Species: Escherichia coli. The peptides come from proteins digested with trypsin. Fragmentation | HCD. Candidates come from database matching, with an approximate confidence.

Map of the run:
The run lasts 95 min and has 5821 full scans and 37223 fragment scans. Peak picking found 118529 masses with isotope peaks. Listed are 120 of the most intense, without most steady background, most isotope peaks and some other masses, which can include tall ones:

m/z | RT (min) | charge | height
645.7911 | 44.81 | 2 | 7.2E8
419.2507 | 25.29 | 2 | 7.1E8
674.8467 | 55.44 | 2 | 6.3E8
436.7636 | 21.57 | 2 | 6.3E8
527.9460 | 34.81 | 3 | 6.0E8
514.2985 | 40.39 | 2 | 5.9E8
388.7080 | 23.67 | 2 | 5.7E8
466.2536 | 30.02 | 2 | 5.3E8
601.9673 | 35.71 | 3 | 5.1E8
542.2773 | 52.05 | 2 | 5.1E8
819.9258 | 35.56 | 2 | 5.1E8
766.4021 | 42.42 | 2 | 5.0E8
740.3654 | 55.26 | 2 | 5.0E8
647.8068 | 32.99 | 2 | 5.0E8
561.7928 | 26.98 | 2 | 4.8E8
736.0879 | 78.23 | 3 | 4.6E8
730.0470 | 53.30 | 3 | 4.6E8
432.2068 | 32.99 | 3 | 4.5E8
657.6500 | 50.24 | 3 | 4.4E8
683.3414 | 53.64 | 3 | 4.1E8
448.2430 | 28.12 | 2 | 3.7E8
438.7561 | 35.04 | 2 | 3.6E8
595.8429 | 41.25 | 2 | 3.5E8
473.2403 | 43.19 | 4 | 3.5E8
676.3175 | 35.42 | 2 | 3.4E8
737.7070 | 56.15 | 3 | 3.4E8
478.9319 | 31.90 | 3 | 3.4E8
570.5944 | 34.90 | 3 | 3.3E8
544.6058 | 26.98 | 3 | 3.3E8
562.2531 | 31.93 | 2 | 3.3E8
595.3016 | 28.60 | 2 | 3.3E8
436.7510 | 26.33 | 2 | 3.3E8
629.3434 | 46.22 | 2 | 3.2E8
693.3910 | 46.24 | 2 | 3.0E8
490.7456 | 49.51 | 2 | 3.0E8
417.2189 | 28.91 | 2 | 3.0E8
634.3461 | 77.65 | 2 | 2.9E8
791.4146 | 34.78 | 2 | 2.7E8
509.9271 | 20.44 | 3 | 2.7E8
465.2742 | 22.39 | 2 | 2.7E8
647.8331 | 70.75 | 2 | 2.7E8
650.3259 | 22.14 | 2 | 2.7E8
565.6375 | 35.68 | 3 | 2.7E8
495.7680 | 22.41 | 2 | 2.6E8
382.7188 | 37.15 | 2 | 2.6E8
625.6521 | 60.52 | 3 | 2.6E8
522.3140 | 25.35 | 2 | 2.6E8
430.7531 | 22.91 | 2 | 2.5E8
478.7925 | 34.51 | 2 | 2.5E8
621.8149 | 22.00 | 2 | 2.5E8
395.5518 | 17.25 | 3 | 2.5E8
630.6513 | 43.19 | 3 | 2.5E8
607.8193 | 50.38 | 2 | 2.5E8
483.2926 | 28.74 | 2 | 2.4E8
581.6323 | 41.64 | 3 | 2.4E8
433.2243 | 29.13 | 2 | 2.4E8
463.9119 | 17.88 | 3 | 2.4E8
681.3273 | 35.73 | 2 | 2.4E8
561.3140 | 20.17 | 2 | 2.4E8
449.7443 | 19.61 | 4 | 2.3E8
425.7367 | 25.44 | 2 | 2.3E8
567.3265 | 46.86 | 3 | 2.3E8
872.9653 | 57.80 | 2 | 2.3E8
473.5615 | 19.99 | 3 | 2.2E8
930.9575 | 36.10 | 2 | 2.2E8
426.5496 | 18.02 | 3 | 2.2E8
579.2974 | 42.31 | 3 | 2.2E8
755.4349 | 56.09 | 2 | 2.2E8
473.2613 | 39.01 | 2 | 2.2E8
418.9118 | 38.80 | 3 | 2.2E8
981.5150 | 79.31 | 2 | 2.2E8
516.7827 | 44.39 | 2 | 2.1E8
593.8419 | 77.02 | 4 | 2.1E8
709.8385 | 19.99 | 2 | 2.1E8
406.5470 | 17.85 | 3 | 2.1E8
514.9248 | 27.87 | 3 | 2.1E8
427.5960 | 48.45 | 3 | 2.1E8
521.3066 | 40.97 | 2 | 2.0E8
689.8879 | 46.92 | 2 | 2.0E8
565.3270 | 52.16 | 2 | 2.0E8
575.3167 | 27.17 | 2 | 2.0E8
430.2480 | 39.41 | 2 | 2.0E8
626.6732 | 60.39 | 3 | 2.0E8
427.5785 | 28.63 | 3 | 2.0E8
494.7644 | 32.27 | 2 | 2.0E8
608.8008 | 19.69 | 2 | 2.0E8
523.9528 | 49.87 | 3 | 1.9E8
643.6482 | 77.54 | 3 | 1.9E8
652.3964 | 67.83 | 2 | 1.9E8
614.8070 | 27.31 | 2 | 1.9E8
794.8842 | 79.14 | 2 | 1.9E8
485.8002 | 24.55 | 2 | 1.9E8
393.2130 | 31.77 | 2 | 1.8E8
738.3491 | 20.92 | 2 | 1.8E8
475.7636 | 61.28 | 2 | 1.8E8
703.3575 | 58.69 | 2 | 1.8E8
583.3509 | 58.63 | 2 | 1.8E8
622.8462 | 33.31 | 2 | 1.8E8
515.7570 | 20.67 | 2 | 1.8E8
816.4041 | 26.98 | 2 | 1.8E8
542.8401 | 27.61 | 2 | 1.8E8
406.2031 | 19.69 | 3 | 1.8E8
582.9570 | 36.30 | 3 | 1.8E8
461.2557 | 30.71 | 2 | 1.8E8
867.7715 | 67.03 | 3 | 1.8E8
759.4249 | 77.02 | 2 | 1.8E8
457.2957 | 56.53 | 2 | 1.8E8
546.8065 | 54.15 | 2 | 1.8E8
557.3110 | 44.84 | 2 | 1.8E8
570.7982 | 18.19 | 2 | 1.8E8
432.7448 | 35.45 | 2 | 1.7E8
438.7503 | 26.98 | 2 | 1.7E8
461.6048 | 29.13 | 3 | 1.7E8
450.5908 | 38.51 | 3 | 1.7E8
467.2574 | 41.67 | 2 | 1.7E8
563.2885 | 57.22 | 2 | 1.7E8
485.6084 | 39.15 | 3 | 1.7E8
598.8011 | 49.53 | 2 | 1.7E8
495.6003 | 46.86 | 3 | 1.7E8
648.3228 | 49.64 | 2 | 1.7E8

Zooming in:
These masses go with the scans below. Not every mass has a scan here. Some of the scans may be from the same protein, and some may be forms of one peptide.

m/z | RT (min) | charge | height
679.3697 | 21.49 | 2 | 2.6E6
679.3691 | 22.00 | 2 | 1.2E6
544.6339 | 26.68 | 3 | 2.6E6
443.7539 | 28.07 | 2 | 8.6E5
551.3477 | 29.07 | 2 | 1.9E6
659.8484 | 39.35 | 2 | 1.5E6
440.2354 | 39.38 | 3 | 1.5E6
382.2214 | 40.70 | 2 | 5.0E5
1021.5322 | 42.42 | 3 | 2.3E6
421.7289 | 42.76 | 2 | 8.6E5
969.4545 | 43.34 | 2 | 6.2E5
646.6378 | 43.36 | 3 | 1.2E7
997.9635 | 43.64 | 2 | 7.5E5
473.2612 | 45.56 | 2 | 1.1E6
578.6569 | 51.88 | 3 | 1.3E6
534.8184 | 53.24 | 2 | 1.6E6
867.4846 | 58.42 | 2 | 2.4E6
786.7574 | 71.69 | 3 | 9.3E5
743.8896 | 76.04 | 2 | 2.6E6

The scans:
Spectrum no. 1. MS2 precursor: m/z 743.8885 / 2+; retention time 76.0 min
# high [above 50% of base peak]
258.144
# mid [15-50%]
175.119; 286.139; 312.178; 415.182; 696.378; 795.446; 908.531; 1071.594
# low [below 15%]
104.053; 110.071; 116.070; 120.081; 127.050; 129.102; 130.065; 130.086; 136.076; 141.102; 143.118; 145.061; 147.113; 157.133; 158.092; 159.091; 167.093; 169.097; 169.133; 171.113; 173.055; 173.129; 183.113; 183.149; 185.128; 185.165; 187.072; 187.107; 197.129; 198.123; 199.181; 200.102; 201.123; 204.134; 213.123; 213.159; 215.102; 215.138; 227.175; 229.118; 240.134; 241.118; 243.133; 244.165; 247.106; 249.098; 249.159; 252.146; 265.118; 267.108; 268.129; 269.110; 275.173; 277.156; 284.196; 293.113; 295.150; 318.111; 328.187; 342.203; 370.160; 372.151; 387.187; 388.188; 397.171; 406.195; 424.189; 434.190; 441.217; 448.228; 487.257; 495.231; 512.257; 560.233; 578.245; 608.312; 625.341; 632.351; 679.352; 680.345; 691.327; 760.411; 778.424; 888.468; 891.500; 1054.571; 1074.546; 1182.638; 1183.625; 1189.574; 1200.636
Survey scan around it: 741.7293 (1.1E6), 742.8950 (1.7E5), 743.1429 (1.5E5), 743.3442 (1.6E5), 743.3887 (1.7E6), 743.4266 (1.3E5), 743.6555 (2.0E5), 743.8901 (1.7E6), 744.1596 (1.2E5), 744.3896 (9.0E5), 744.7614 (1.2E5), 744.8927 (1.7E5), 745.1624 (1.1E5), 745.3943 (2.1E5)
Candidate peptides: {"ALLDWQQAISWR": "70%"}
Source protein: Translocation and assembly module subunit TamB (tamB, P39321), if the peptide is right
Annotated peaks: 157.133 -> a2; 158.092 -> y1-NH3; 159.091 -> imm(W); 175.119 -> y1; 185.128 -> b2; 448.228 -> y3; 632.351 -> y5; 760.411 -> y6; 888.468 -> y7; 1074.546 -> y8; 1189.574 -> y9

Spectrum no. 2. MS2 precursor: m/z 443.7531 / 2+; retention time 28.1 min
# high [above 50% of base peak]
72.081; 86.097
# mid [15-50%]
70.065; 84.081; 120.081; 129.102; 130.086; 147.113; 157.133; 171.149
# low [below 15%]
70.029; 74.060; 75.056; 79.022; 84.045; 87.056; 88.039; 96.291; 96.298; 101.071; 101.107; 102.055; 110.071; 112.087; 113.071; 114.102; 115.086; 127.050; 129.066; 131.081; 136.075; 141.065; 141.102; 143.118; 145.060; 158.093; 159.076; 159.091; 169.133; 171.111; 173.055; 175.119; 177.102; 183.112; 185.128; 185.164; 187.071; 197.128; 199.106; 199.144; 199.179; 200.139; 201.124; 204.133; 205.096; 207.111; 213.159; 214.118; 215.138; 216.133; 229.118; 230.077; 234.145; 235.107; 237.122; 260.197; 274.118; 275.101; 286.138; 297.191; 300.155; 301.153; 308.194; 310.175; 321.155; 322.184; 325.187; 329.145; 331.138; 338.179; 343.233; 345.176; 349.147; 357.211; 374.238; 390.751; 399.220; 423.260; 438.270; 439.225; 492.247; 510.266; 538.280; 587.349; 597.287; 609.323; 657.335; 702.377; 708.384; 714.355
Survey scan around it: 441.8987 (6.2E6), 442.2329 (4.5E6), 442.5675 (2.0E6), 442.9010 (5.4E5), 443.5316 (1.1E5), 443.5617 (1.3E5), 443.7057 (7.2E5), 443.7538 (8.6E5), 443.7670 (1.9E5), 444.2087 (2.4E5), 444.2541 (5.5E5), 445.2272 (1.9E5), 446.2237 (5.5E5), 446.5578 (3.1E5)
Candidate peptides: {"ALDNVNLK": "50%", "ALDNVNIK": "50%"}
These differ only by I and L, which have the same mass.
Source protein: Translocation and assembly module subunit TamB (tamB, P39321) (or a close relative)
Annotated peaks, assuming the first: 72.081 -> imm(V); 84.081 -> imm(K-NH3); 86.097 -> imm(L/I); 87.056 -> imm(N); 88.039 -> imm(D); 101.107 -> imm(K); 129.102 -> y1-H2O; 130.086 -> y1-NH3; 147.113 -> y1; 157.133 -> a2; 185.128 -> b2; 201.124 -> int LD-CO; 214.118 -> int NV; 229.118 -> int LD; 230.077 -> int DN; 260.197 -> y2; 300.155 -> b3; 329.145 -> int DNV; 357.211 -> y3-NH3; 374.238 -> y3; 587.349 -> y5; 702.377 -> y6

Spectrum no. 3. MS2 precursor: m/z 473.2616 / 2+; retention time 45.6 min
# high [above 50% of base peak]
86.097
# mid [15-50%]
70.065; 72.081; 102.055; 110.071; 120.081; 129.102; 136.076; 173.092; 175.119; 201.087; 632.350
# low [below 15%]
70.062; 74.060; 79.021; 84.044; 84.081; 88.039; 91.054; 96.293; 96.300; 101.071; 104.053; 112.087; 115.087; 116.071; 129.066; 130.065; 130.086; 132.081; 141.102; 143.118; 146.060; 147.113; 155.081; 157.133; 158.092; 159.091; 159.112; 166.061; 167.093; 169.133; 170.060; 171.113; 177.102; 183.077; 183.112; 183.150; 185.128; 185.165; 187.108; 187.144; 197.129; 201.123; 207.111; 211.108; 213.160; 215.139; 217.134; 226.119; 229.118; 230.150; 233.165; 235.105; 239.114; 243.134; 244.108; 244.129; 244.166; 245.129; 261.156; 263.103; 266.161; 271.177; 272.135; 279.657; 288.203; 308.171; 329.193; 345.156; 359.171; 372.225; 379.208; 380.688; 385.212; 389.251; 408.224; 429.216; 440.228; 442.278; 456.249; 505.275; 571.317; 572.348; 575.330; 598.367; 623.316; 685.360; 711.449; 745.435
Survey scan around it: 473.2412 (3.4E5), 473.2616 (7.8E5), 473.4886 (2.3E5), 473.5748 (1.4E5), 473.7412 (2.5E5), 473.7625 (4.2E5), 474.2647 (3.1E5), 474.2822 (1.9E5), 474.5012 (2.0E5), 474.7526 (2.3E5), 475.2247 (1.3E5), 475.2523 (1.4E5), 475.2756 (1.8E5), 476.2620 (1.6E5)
Candidate peptides: {"AELGWTIR": "99%"}
Source protein: Translocation and assembly module subunit TamB (tamB, P39321)
Annotated peaks: 74.060 -> imm(T); 84.044 -> imm(E-H2O); 86.097 -> imm(L/I); 102.055 -> imm(E); 112.087 -> imm(R-NH3); 158.092 -> y1-NH3; 159.091 -> imm(W); 173.092 -> a2; 175.119 -> y1; 183.077 -> b2-H2O; 201.087 -> b2; 271.177 -> y2-NH3; 279.657 -> y4-NH3^2+; 288.203 -> y2; 345.156 -> int GWT; 372.225 -> y3-NH3; 389.251 -> y3; 575.330 -> y4; 632.350 -> y5; 745.435 -> y6

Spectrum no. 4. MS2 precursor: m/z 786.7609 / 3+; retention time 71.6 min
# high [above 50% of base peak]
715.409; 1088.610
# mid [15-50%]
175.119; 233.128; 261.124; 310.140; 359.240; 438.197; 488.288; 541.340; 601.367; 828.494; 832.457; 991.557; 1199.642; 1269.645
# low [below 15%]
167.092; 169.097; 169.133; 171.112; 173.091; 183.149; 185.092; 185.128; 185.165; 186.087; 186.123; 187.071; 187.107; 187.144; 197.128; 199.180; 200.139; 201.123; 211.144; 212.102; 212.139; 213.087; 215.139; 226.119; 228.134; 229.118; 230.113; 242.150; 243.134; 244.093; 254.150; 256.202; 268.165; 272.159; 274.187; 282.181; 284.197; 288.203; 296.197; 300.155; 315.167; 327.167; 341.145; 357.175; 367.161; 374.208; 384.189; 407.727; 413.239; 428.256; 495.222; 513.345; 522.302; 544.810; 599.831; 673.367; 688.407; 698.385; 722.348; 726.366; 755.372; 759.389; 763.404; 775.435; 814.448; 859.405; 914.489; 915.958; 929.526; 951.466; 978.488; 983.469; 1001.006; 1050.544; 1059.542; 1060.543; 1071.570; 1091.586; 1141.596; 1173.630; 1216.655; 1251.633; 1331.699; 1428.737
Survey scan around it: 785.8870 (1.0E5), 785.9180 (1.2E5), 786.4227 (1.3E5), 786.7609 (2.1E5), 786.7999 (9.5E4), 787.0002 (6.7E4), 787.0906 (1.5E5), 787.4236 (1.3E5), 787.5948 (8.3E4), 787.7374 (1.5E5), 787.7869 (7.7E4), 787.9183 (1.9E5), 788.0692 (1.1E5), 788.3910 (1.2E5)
Candidate peptides: {"KGELLFSGPPDQPYLNIEAIR as its M+1 isotope": "90%"}
Source protein: Translocation and assembly module subunit TamB (tamB, P39321)
Annotated peaks: 169.097 -> b2-NH3; 175.119 -> y1; 185.092 -> int PD-CO; 185.128 -> int AI; 186.123 -> b2; 187.071 -> int GE; 200.139 -> int LN-CO; 213.087 -> int PD; 215.139 -> int EL-CO; 226.119 -> int QP; 228.134 -> int LN; 233.128 -> int PY-CO; 243.134 -> int EL; 244.093 -> int DQ; 261.124 -> int PY; 288.203 -> y2; 300.155 -> int GEL; 310.140 -> int PPD; 315.167 -> b3; 341.145 -> int PDQ; 357.175 -> int NIE; 359.240 -> y3; 367.161 -> int GPPD; 374.208 -> int PYL; 407.727 -> b8-H2O^2+; 413.239 -> int GELL; 428.256 -> b4; 438.197 -> int PPDQ; 488.288 -> y4; 541.340 -> b5; 544.810 -> y9^2+; 599.831 -> y10-H2O^2+; 601.367 -> y5; 688.407 -> b6; 698.385 -> y6-NH3; 715.409 -> y6; 763.404 -> y13^2+; 775.435 -> b7; 814.448 -> b8-H2O; 828.494 -> y7; 832.457 -> b8; 991.557 -> y8; 1088.610 -> y9; 1141.596 -> b11; 1199.642 -> y10-NH3; 1216.655 -> y10; 1251.633 -> b12-H2O; 1269.645 -> b12; 1331.699 -> y11; 1428.737 -> y12

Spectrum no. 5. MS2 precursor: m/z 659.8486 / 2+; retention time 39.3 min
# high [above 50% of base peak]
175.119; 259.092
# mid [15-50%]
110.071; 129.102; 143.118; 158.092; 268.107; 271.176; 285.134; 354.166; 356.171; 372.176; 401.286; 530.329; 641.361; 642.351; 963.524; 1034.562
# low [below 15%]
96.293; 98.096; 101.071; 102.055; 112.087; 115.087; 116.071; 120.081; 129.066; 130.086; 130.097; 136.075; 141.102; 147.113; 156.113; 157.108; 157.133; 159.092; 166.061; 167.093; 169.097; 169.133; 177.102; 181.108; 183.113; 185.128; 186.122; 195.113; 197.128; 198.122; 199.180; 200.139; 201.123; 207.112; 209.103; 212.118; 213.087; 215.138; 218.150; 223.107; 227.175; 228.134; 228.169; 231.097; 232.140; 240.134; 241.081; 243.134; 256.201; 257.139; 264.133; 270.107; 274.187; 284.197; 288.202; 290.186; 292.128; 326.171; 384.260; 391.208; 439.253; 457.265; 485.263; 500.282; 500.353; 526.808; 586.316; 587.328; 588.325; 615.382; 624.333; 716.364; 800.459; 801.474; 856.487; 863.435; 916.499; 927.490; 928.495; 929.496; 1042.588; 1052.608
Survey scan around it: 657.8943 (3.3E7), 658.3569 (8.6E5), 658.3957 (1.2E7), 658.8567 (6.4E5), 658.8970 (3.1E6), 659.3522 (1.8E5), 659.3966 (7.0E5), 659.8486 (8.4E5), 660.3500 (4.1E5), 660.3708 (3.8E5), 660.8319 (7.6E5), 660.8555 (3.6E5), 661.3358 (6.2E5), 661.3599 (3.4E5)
Candidate peptides: {"FHAYGQDLIVR": "99%"}
Source protein: Translocation and assembly module subunit TamB (tamB, P39321)
Annotated peaks: 101.071 -> imm(Q); 110.071 -> imm(H); 112.087 -> imm(R-NH3); 120.081 -> imm(F); 136.075 -> imm(Y); 157.108 -> y1-H2O; 158.092 -> y1-NH3; 175.119 -> y1; 257.139 -> a2; 274.187 -> y2; 285.134 -> b2; 292.128 -> int AYG; 356.171 -> b3; 500.353 -> y4; 586.316 -> y10^2+; 615.382 -> y5; 800.459 -> y7; 963.524 -> y8; 1034.562 -> y9

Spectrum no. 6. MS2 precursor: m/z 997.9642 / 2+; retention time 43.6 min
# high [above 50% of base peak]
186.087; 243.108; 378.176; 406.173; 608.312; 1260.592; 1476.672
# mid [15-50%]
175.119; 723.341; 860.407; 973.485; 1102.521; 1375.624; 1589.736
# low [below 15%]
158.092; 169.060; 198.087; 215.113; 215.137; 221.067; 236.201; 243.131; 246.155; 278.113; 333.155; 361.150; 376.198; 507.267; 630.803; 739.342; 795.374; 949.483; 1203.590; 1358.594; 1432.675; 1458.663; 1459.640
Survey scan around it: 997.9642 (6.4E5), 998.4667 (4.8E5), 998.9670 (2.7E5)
Candidate peptides: {"(cam)-AGGYLTDGTELHDTNFAR": "70%"}
Source protein: Pyruvate dehydrogenase [ubiquinone] (poxB, P07003), if the peptide is right
Annotated peaks: 158.092 -> a2; 175.119 -> y1; 186.087 -> b2; 215.113 -> a3; 215.137 -> int LT; 243.108 -> b3; 246.155 -> y2; 278.113 -> int GGY; 333.155 -> int NFA; 376.198 -> y3-NH3; 378.176 -> a4; 406.173 -> b4; 507.267 -> y4; 608.312 -> y5; 630.803 -> y11^2+; 723.341 -> y6; 795.374 -> y14^2+; 860.407 -> y7; 973.485 -> y8; 1102.521 -> y9; 1203.590 -> y10; 1260.592 -> y11; 1358.594 -> y12-NH3; 1375.624 -> y12; 1458.663 -> y13-H2O; 1459.640 -> y13-NH3; 1476.672 -> y13; 1589.736 -> y14

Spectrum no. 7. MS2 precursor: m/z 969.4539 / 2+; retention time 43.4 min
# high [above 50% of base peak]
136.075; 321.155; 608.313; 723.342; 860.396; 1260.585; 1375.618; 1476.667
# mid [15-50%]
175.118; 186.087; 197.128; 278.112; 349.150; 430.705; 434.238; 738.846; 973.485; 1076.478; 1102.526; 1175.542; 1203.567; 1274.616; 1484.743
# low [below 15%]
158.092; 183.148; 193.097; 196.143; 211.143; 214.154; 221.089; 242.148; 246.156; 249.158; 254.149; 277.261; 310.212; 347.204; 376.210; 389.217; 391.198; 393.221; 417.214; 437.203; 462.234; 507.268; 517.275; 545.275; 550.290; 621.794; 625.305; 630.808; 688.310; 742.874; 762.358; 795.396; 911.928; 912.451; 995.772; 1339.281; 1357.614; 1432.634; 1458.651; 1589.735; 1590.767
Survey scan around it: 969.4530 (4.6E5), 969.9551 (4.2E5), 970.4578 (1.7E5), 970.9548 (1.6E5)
Candidate peptides: {"AGGYLTDGTELHDTNFAR": "99%"}
Source protein: Pyruvate dehydrogenase [ubiquinone] (poxB, P07003)
Annotated peaks: 136.075 -> imm(Y); 158.092 -> a3; 175.118 -> y1; 186.087 -> b3; 193.097 -> int GY-CO; 221.089 -> int GY; 246.156 -> y2; 278.112 -> int GGY; 321.155 -> a4; 349.150 -> b4; 391.198 -> int GGYL; 393.221 -> y3; 434.238 -> a5; 462.234 -> b5; 507.268 -> y4; 545.275 -> b6-H2O; 608.313 -> y5; 621.794 -> y11-H2O^2+; 630.808 -> y11^2+; 688.310 -> y12^2+; 723.342 -> y6; 738.846 -> y13^2+; 860.396 -> y7; 973.485 -> y8; 1102.526 -> y9; 1203.567 -> y10; 1260.585 -> y11; 1357.614 -> y12-H2O; 1375.618 -> y12; 1458.651 -> y13-H2O; 1476.667 -> y13; 1589.735 -> y14

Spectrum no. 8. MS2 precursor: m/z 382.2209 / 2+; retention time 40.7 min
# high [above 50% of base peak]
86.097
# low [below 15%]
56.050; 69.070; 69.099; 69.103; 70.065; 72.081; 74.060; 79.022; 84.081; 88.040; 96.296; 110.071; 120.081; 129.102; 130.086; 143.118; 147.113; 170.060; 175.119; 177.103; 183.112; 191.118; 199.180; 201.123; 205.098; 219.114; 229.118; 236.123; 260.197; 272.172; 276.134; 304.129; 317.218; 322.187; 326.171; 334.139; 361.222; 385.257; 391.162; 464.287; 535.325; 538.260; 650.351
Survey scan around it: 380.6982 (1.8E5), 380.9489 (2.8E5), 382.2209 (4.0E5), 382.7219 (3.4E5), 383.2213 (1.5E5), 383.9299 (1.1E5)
Candidate peptides: {"IDAFGLK": "99%"}
Source protein: Translocation and assembly module subunit TamB (tamB, P39321)
Annotated peaks: 84.081 -> imm(K-NH3); 86.097 -> imm(L/I); 88.040 -> imm(D); 120.081 -> imm(F); 129.102 -> y1-H2O; 130.086 -> y1-NH3; 147.113 -> y1; 177.103 -> int FG-CO; 191.118 -> int AF-CO; 201.123 -> a2; 205.098 -> int FG; 219.114 -> int AF; 229.118 -> b2; 260.197 -> y2; 276.134 -> int AFG; 317.218 -> y3; 334.139 -> int DAF; 391.162 -> int DAFG; 464.287 -> y4; 535.325 -> y5; 650.351 -> y6

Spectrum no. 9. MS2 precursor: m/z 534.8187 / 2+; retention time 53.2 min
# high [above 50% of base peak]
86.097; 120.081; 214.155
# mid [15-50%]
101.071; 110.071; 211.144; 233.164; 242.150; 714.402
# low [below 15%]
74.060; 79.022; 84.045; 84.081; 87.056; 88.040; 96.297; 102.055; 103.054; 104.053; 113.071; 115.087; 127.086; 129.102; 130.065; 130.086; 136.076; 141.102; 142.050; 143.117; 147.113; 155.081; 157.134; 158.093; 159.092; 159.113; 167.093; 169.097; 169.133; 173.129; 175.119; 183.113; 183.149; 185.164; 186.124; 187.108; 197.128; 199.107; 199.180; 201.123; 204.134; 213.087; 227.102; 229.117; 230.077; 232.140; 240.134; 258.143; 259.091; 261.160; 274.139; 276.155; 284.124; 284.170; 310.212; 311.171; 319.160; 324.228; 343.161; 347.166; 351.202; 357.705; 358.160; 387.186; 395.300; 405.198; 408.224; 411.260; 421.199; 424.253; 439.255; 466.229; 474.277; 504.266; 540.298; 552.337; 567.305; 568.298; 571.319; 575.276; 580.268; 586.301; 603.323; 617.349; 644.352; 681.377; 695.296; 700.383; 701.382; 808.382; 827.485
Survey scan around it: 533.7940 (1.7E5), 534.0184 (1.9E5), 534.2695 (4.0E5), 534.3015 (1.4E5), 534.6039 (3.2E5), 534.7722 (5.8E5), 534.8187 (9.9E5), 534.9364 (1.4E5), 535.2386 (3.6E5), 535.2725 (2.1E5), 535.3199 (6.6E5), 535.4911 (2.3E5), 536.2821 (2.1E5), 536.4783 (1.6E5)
Candidate peptides: {"(cam)-ALLPLVEEK": "70%"}
Source protein: Pyruvate dehydrogenase [ubiquinone] (poxB, P07003), if the peptide is right
Annotated peaks: 84.045 -> imm(E-H2O); 84.081 -> imm(K-NH3); 86.097 -> imm(L/I); 101.071 -> a1; 102.055 -> imm(E); 129.102 -> y1-H2O; 130.086 -> y1-NH3; 147.113 -> y1; 183.149 -> int LP-CO; 201.123 -> int VE-CO; 211.144 -> int LP; 214.155 -> a2; 229.117 -> int VE; 242.150 -> b2; 258.143 -> y2-H2O; 259.091 -> int EE; 276.155 -> y2; 310.212 -> int PLV; 324.228 -> int LLP; 357.705 -> y6^2+; 358.160 -> int VEE; 387.186 -> y3-H2O; 405.198 -> y3; 439.255 -> int PLVE; 504.266 -> y4; 568.298 -> int PLVEE; 617.349 -> y5; 714.402 -> y6; 827.485 -> y7

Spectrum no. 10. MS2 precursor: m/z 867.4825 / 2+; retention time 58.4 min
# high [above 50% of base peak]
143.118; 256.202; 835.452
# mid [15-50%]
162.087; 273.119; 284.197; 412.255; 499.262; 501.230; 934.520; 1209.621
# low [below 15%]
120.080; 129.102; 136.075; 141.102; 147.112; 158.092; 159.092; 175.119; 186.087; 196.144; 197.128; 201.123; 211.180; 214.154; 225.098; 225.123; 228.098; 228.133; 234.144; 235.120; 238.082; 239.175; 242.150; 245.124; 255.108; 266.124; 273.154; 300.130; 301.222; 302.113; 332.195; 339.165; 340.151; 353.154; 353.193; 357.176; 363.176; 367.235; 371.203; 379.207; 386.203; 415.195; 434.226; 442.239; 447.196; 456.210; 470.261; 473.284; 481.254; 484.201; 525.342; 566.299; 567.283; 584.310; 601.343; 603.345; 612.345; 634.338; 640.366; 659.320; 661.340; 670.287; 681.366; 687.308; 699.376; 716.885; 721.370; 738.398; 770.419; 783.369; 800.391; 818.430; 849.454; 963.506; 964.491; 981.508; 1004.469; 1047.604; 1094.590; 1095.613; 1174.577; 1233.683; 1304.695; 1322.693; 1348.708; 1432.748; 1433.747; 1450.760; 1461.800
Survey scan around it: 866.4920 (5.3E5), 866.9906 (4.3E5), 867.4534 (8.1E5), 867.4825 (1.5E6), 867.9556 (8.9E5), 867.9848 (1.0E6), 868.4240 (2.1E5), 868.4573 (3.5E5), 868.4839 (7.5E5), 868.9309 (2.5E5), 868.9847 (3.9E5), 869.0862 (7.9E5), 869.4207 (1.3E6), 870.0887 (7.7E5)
Candidate peptides: {"(cam)-IIQIDINPASIGAHSK": "70%"}
Source protein: Pyruvate dehydrogenase [ubiquinone] (poxB, P07003), if the peptide is right
Annotated peaks: 129.102 -> y1-H2O; 143.118 -> a1; 147.112 -> y1; 201.123 -> int SI; 214.154 -> int IQ-CO; 225.098 -> int HS; 228.133 -> int IN; 234.144 -> y2; 242.150 -> int IQ; 256.202 -> a2; 266.124 -> int GAH; 284.197 -> b2; 353.154 -> int GAHS; 353.193 -> y3-H2O; 357.176 -> int QID; 371.203 -> y3; 379.207 -> int IGAH; 412.255 -> b3; 442.239 -> y4; 470.261 -> int IQID; 481.254 -> y5-H2O; 499.262 -> y5; 525.342 -> b4; 612.345 -> y6; 640.366 -> b5; 681.366 -> y7-H2O; 699.376 -> y7; 716.885 -> y14-H2O^2+; 770.419 -> y8; 849.454 -> y9-H2O; 963.506 -> y10-H2O; 964.491 -> y10-NH3; 981.508 -> y10; 1094.590 -> y11; 1209.621 -> y12; 1304.695 -> y13-H2O; 1322.693 -> y13; 1432.748 -> y14-H2O; 1433.747 -> y14-NH3; 1450.760 -> y14

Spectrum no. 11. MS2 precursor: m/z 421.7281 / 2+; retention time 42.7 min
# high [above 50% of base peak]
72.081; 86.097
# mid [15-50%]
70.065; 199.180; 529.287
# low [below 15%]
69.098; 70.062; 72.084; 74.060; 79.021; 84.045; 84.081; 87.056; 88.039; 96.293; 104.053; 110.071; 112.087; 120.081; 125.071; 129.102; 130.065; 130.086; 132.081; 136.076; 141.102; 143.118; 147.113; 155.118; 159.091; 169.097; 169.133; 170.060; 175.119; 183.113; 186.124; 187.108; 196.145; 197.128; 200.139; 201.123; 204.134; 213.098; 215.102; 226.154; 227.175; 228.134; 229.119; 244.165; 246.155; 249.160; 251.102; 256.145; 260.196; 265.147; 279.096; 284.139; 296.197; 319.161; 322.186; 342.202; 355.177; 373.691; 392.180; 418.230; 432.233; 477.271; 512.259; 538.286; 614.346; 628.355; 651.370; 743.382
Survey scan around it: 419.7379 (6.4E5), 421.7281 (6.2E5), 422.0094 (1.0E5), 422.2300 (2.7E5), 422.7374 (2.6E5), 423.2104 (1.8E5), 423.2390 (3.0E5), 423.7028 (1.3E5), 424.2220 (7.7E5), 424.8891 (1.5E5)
Candidate peptides: {"VDVPWAR": "99%"}
Source protein: Translocation and assembly module subunit TamB (tamB, P39321)
Annotated peaks: 70.065 -> imm(P); 72.081 -> imm(V); 88.039 -> imm(D); 112.087 -> imm(R-NH3); 159.091 -> imm(W); 175.119 -> y1; 187.108 -> a2; 215.102 -> b2; 246.155 -> y2; 265.147 -> y4^2+; 355.177 -> int PWA; 432.233 -> y3; 512.259 -> y4-NH3; 529.287 -> y4; 628.355 -> y5; 743.382 -> y6

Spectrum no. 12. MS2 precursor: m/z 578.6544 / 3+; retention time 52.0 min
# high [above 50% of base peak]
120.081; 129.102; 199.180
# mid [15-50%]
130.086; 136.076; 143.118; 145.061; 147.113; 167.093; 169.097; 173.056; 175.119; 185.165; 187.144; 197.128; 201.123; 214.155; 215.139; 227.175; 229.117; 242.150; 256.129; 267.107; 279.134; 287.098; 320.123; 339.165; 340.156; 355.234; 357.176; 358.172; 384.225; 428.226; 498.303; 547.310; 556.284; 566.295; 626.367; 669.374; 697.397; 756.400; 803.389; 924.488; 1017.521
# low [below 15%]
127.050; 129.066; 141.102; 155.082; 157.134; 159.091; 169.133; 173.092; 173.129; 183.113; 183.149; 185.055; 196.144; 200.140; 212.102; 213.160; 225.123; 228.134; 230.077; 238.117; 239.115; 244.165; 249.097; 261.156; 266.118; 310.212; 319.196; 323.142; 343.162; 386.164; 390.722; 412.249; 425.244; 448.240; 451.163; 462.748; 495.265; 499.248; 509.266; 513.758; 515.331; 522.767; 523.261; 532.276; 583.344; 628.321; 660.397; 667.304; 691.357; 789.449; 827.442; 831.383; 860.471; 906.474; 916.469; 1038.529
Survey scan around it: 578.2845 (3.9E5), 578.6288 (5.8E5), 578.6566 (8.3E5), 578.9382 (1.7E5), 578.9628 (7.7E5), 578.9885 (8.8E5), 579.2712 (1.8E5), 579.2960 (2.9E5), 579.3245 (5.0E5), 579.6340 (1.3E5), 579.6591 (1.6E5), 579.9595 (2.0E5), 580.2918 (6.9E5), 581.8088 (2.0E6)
Candidate peptides: {"IIQIDINPASIGAH(cam)SK": "75%"}
Source protein: Pyruvate dehydrogenase [ubiquinone] (poxB, P07003), if the peptide is right
Annotated peaks: 129.102 -> y1-H2O; 130.086 -> y1-NH3; 147.113 -> y1; 199.180 -> a2; 227.175 -> b2; 238.117 -> int PAS-H2O; 242.150 -> int IGA; 256.129 -> int PAS; 343.162 -> int DIN; 355.234 -> b3; 357.176 -> int QID; 428.226 -> y3; 462.748 -> y9^2+; 556.284 -> y5; 583.344 -> b5; 669.374 -> y6; 756.400 -> y7; 827.442 -> y8; 906.474 -> y9-H2O; 924.488 -> y9; 1038.529 -> y10

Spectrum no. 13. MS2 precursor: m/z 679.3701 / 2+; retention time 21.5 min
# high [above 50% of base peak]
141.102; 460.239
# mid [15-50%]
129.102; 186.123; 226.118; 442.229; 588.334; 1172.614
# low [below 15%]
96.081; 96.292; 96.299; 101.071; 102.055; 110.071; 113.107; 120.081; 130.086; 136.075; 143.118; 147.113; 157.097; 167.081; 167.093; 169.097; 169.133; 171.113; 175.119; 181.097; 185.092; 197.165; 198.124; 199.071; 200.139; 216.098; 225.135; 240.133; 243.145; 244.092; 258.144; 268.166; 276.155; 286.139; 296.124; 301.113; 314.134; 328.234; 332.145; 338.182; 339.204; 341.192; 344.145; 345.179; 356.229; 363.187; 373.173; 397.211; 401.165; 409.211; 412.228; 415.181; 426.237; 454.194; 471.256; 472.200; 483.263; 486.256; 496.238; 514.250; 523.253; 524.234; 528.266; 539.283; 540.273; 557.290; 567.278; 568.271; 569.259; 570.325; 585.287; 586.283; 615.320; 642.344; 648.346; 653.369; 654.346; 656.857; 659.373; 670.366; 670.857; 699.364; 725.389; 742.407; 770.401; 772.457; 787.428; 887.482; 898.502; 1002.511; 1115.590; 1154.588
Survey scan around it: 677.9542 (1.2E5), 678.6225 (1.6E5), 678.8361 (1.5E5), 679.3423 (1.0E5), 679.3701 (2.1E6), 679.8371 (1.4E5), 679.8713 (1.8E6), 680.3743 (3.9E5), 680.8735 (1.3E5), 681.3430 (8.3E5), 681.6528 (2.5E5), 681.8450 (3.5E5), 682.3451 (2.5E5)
Candidate peptides: {"(cam)-KGLDDLAKPSEK": "80%", "K(cam)GLDDLAKPSEK": "5%"}
Positional isomers that this scan does not fully resolve.
Source protein: Pyruvate dehydrogenase [ubiquinone] (poxB, P07003)
Annotated peaks, assuming the first: 102.055 -> imm(E); 129.102 -> y1-H2O; 130.086 -> y1-NH3; 143.118 -> int GL-CO; 147.113 -> y1; 157.097 -> int PS-CO; 167.081 -> int PS-H2O; 171.113 -> int GL; 185.092 -> int PS; 186.123 -> b1; 200.139 -> int AK; 225.135 -> b2-H2O; 226.118 -> b2-NH3; 243.145 -> b2; 258.144 -> y2-H2O; 276.155 -> y2; 286.139 -> int GLD; 296.124 -> int PSE-H2O; 314.134 -> int PSE; 328.234 -> a3; 339.204 -> b3-NH3; 344.145 -> int LDD; 345.179 -> y3-H2O; 356.229 -> b3; 363.187 -> y3; 401.165 -> int GLDD; 415.181 -> int DDLA; 442.229 -> y4-H2O; 460.239 -> y4; 471.256 -> b4; 568.271 -> b5-H2O; 569.259 -> b5-NH3; 570.325 -> y5-H2O; 586.283 -> b5; 588.334 -> y5; 642.344 -> y6-NH3; 659.373 -> y6; 670.366 -> precursor-H2O^2+; 670.857 -> precursor-NH3^2+; 699.364 -> b6; 742.407 -> a7; 770.401 -> b7; 772.457 -> y7; 887.482 -> y8; 898.502 -> b8; 1002.511 -> y9; 1115.590 -> y10; 1172.614 -> y11

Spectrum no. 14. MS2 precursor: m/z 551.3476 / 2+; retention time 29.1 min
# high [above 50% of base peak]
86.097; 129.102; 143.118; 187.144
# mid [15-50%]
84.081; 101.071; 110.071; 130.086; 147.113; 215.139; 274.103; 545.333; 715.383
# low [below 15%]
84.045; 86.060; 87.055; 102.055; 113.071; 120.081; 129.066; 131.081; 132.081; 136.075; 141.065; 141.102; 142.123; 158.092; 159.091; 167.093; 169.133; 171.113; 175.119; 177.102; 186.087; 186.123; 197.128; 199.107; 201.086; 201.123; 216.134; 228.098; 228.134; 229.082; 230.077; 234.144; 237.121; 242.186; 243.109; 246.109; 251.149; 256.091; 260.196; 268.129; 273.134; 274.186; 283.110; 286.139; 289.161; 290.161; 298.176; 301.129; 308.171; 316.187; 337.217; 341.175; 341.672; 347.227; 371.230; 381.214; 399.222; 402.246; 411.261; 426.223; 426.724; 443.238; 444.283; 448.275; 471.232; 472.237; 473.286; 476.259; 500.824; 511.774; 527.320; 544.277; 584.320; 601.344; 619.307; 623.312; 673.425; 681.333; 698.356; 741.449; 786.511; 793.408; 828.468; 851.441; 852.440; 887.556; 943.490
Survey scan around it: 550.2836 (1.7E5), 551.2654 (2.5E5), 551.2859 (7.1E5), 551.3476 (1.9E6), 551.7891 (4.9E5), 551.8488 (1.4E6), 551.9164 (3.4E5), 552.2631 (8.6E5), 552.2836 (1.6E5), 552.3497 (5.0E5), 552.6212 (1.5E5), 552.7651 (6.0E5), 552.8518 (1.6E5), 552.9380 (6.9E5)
Candidate peptides: {"TLTLKPTSLK": "99%"}
Source protein: Translocation and assembly module subunit TamB (tamB, P39321)
Annotated peaks: 84.081 -> imm(K-NH3); 86.097 -> imm(L/I); 129.102 -> y1-H2O; 130.086 -> y1-NH3; 147.113 -> y1; 187.144 -> a2; 197.128 -> b2-H2O; 215.139 -> b2; 242.186 -> y2-H2O; 260.196 -> y2; 268.129 -> int PTS-H2O; 286.139 -> int PTS; 298.176 -> b3-H2O; 316.187 -> b3; 337.217 -> y6^2+; 347.227 -> y3; 399.222 -> int PTSL; 411.261 -> b4-H2O; 444.283 -> y8^2+; 448.275 -> y4; 500.824 -> y9^2+; 527.320 -> y5-H2O; 545.333 -> y5; 673.425 -> y6; 786.511 -> y7; 887.556 -> y8

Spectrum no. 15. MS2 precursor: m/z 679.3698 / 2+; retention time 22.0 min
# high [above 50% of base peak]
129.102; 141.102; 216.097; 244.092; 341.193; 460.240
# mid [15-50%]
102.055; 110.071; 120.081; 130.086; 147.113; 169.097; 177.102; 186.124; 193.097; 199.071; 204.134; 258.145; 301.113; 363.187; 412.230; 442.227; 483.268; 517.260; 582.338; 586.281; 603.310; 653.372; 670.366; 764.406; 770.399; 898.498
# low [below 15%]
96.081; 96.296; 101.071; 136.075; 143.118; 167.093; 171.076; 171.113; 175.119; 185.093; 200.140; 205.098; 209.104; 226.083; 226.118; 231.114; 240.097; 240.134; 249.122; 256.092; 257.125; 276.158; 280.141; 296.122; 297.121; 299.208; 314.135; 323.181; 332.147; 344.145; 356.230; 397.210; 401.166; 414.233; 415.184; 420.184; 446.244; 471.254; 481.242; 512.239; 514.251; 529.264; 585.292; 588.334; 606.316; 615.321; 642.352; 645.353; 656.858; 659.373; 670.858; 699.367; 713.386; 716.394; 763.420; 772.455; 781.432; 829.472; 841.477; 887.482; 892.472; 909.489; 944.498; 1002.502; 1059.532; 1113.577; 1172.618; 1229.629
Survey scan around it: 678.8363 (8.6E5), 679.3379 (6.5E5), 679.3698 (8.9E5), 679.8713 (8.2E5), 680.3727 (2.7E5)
Candidate peptides: {"KGLDDLAK(cam)PSEK": "30%", "KGLDD(cam)LAKPSEK": "25%", "KGLD(cam)DLAKPSEK": "15%"}
Positional isomers that this scan does not fully resolve.
Source protein: Pyruvate dehydrogenase [ubiquinone] (poxB, P07003), if the peptide is right
Annotated peaks, assuming the first: 102.055 -> imm(E); 129.102 -> y1-H2O; 130.086 -> y1-NH3; 147.113 -> y1; 169.097 -> b2-NH3; 186.124 -> b2; 258.145 -> y2-H2O; 276.158 -> y2; 296.122 -> int PSE-H2O; 299.208 -> b3; 314.135 -> int PSE; 344.145 -> int LDD; 363.187 -> y3; 397.210 -> b4-NH3; 401.166 -> int GLDD; 414.233 -> b4; 415.184 -> int DDLA; 442.227 -> y4-H2O; 460.240 -> y4; 512.239 -> b5-NH3; 529.264 -> b5; 606.316 -> b11^2+; 615.321 -> y11^2+; 642.352 -> b6; 645.353 -> y5; 670.366 -> precursor-H2O^2+; 670.858 -> precursor-NH3^2+; 699.367 -> y6-NH3; 713.386 -> b7; 716.394 -> y6; 829.472 -> y7; 898.498 -> b8; 944.498 -> y8; 1059.532 -> y9; 1172.618 -> y10; 1229.629 -> y11

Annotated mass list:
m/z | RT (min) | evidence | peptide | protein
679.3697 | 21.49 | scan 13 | (cam)-KGLDDLAKPSEK (site uncertain) | poxB
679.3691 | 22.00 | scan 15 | KGLDDLAK(cam)PSEK (only a guess) | poxB, if the peptide is right
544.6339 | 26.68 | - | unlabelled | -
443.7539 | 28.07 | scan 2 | ALDNVNLK (I or L uncertain) | tamB (or a close relative)
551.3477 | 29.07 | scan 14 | TLTLKPTSLK | tamB
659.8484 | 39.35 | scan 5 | FHAYGQDLIVR | tamB
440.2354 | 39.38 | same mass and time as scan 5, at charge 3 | FHAYGQDLIVR | tamB
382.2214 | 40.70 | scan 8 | IDAFGLK | tamB
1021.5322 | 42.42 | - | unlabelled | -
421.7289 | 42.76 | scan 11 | VDVPWAR | tamB
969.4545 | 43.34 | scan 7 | AGGYLTDGTELHDTNFAR | poxB
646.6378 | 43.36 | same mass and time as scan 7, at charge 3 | AGGYLTDGTELHDTNFAR | poxB
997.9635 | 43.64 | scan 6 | (cam)-AGGYLTDGTELHDTNFAR (uncertain) | poxB, if the peptide is right
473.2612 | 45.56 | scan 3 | AELGWTIR | tamB
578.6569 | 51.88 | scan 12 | IIQIDINPASIGAH(cam)SK (uncertain) | poxB, if the peptide is right
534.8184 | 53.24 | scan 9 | (cam)-ALLPLVEEK (uncertain) | poxB, if the peptide is right
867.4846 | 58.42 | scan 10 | (cam)-IIQIDINPASIGAHSK (uncertain) | poxB, if the peptide is right
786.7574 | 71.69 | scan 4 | KGELLFSGPPDQPYLNIEAIR as its M+1 isotope | tamB
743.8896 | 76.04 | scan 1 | ALLDWQQAISWR (uncertain) | tamB, if the peptide is right

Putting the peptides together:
- Scans 2, 3, 4, 5, 8, 11 and 14: 7 peptides of Translocation and assembly module subunit TamB (tamB, P39321). These scans cover residues 139-146, 167-176, 809-816, 984-990, 1040-1046 and 1075-1106 of its 1259 residues. 1 of the peptides could also come from a close relative. Scan 1 may belong here too.
- Scans 7 and 13: 2 peptides of Pyruvate dehydrogenase [ubiquinone] (poxB, P07003). These scans cover residues 344-355 and 472-489 of its 572 residues. Scans 6, 9, 10, 12 and 15 may belong here too.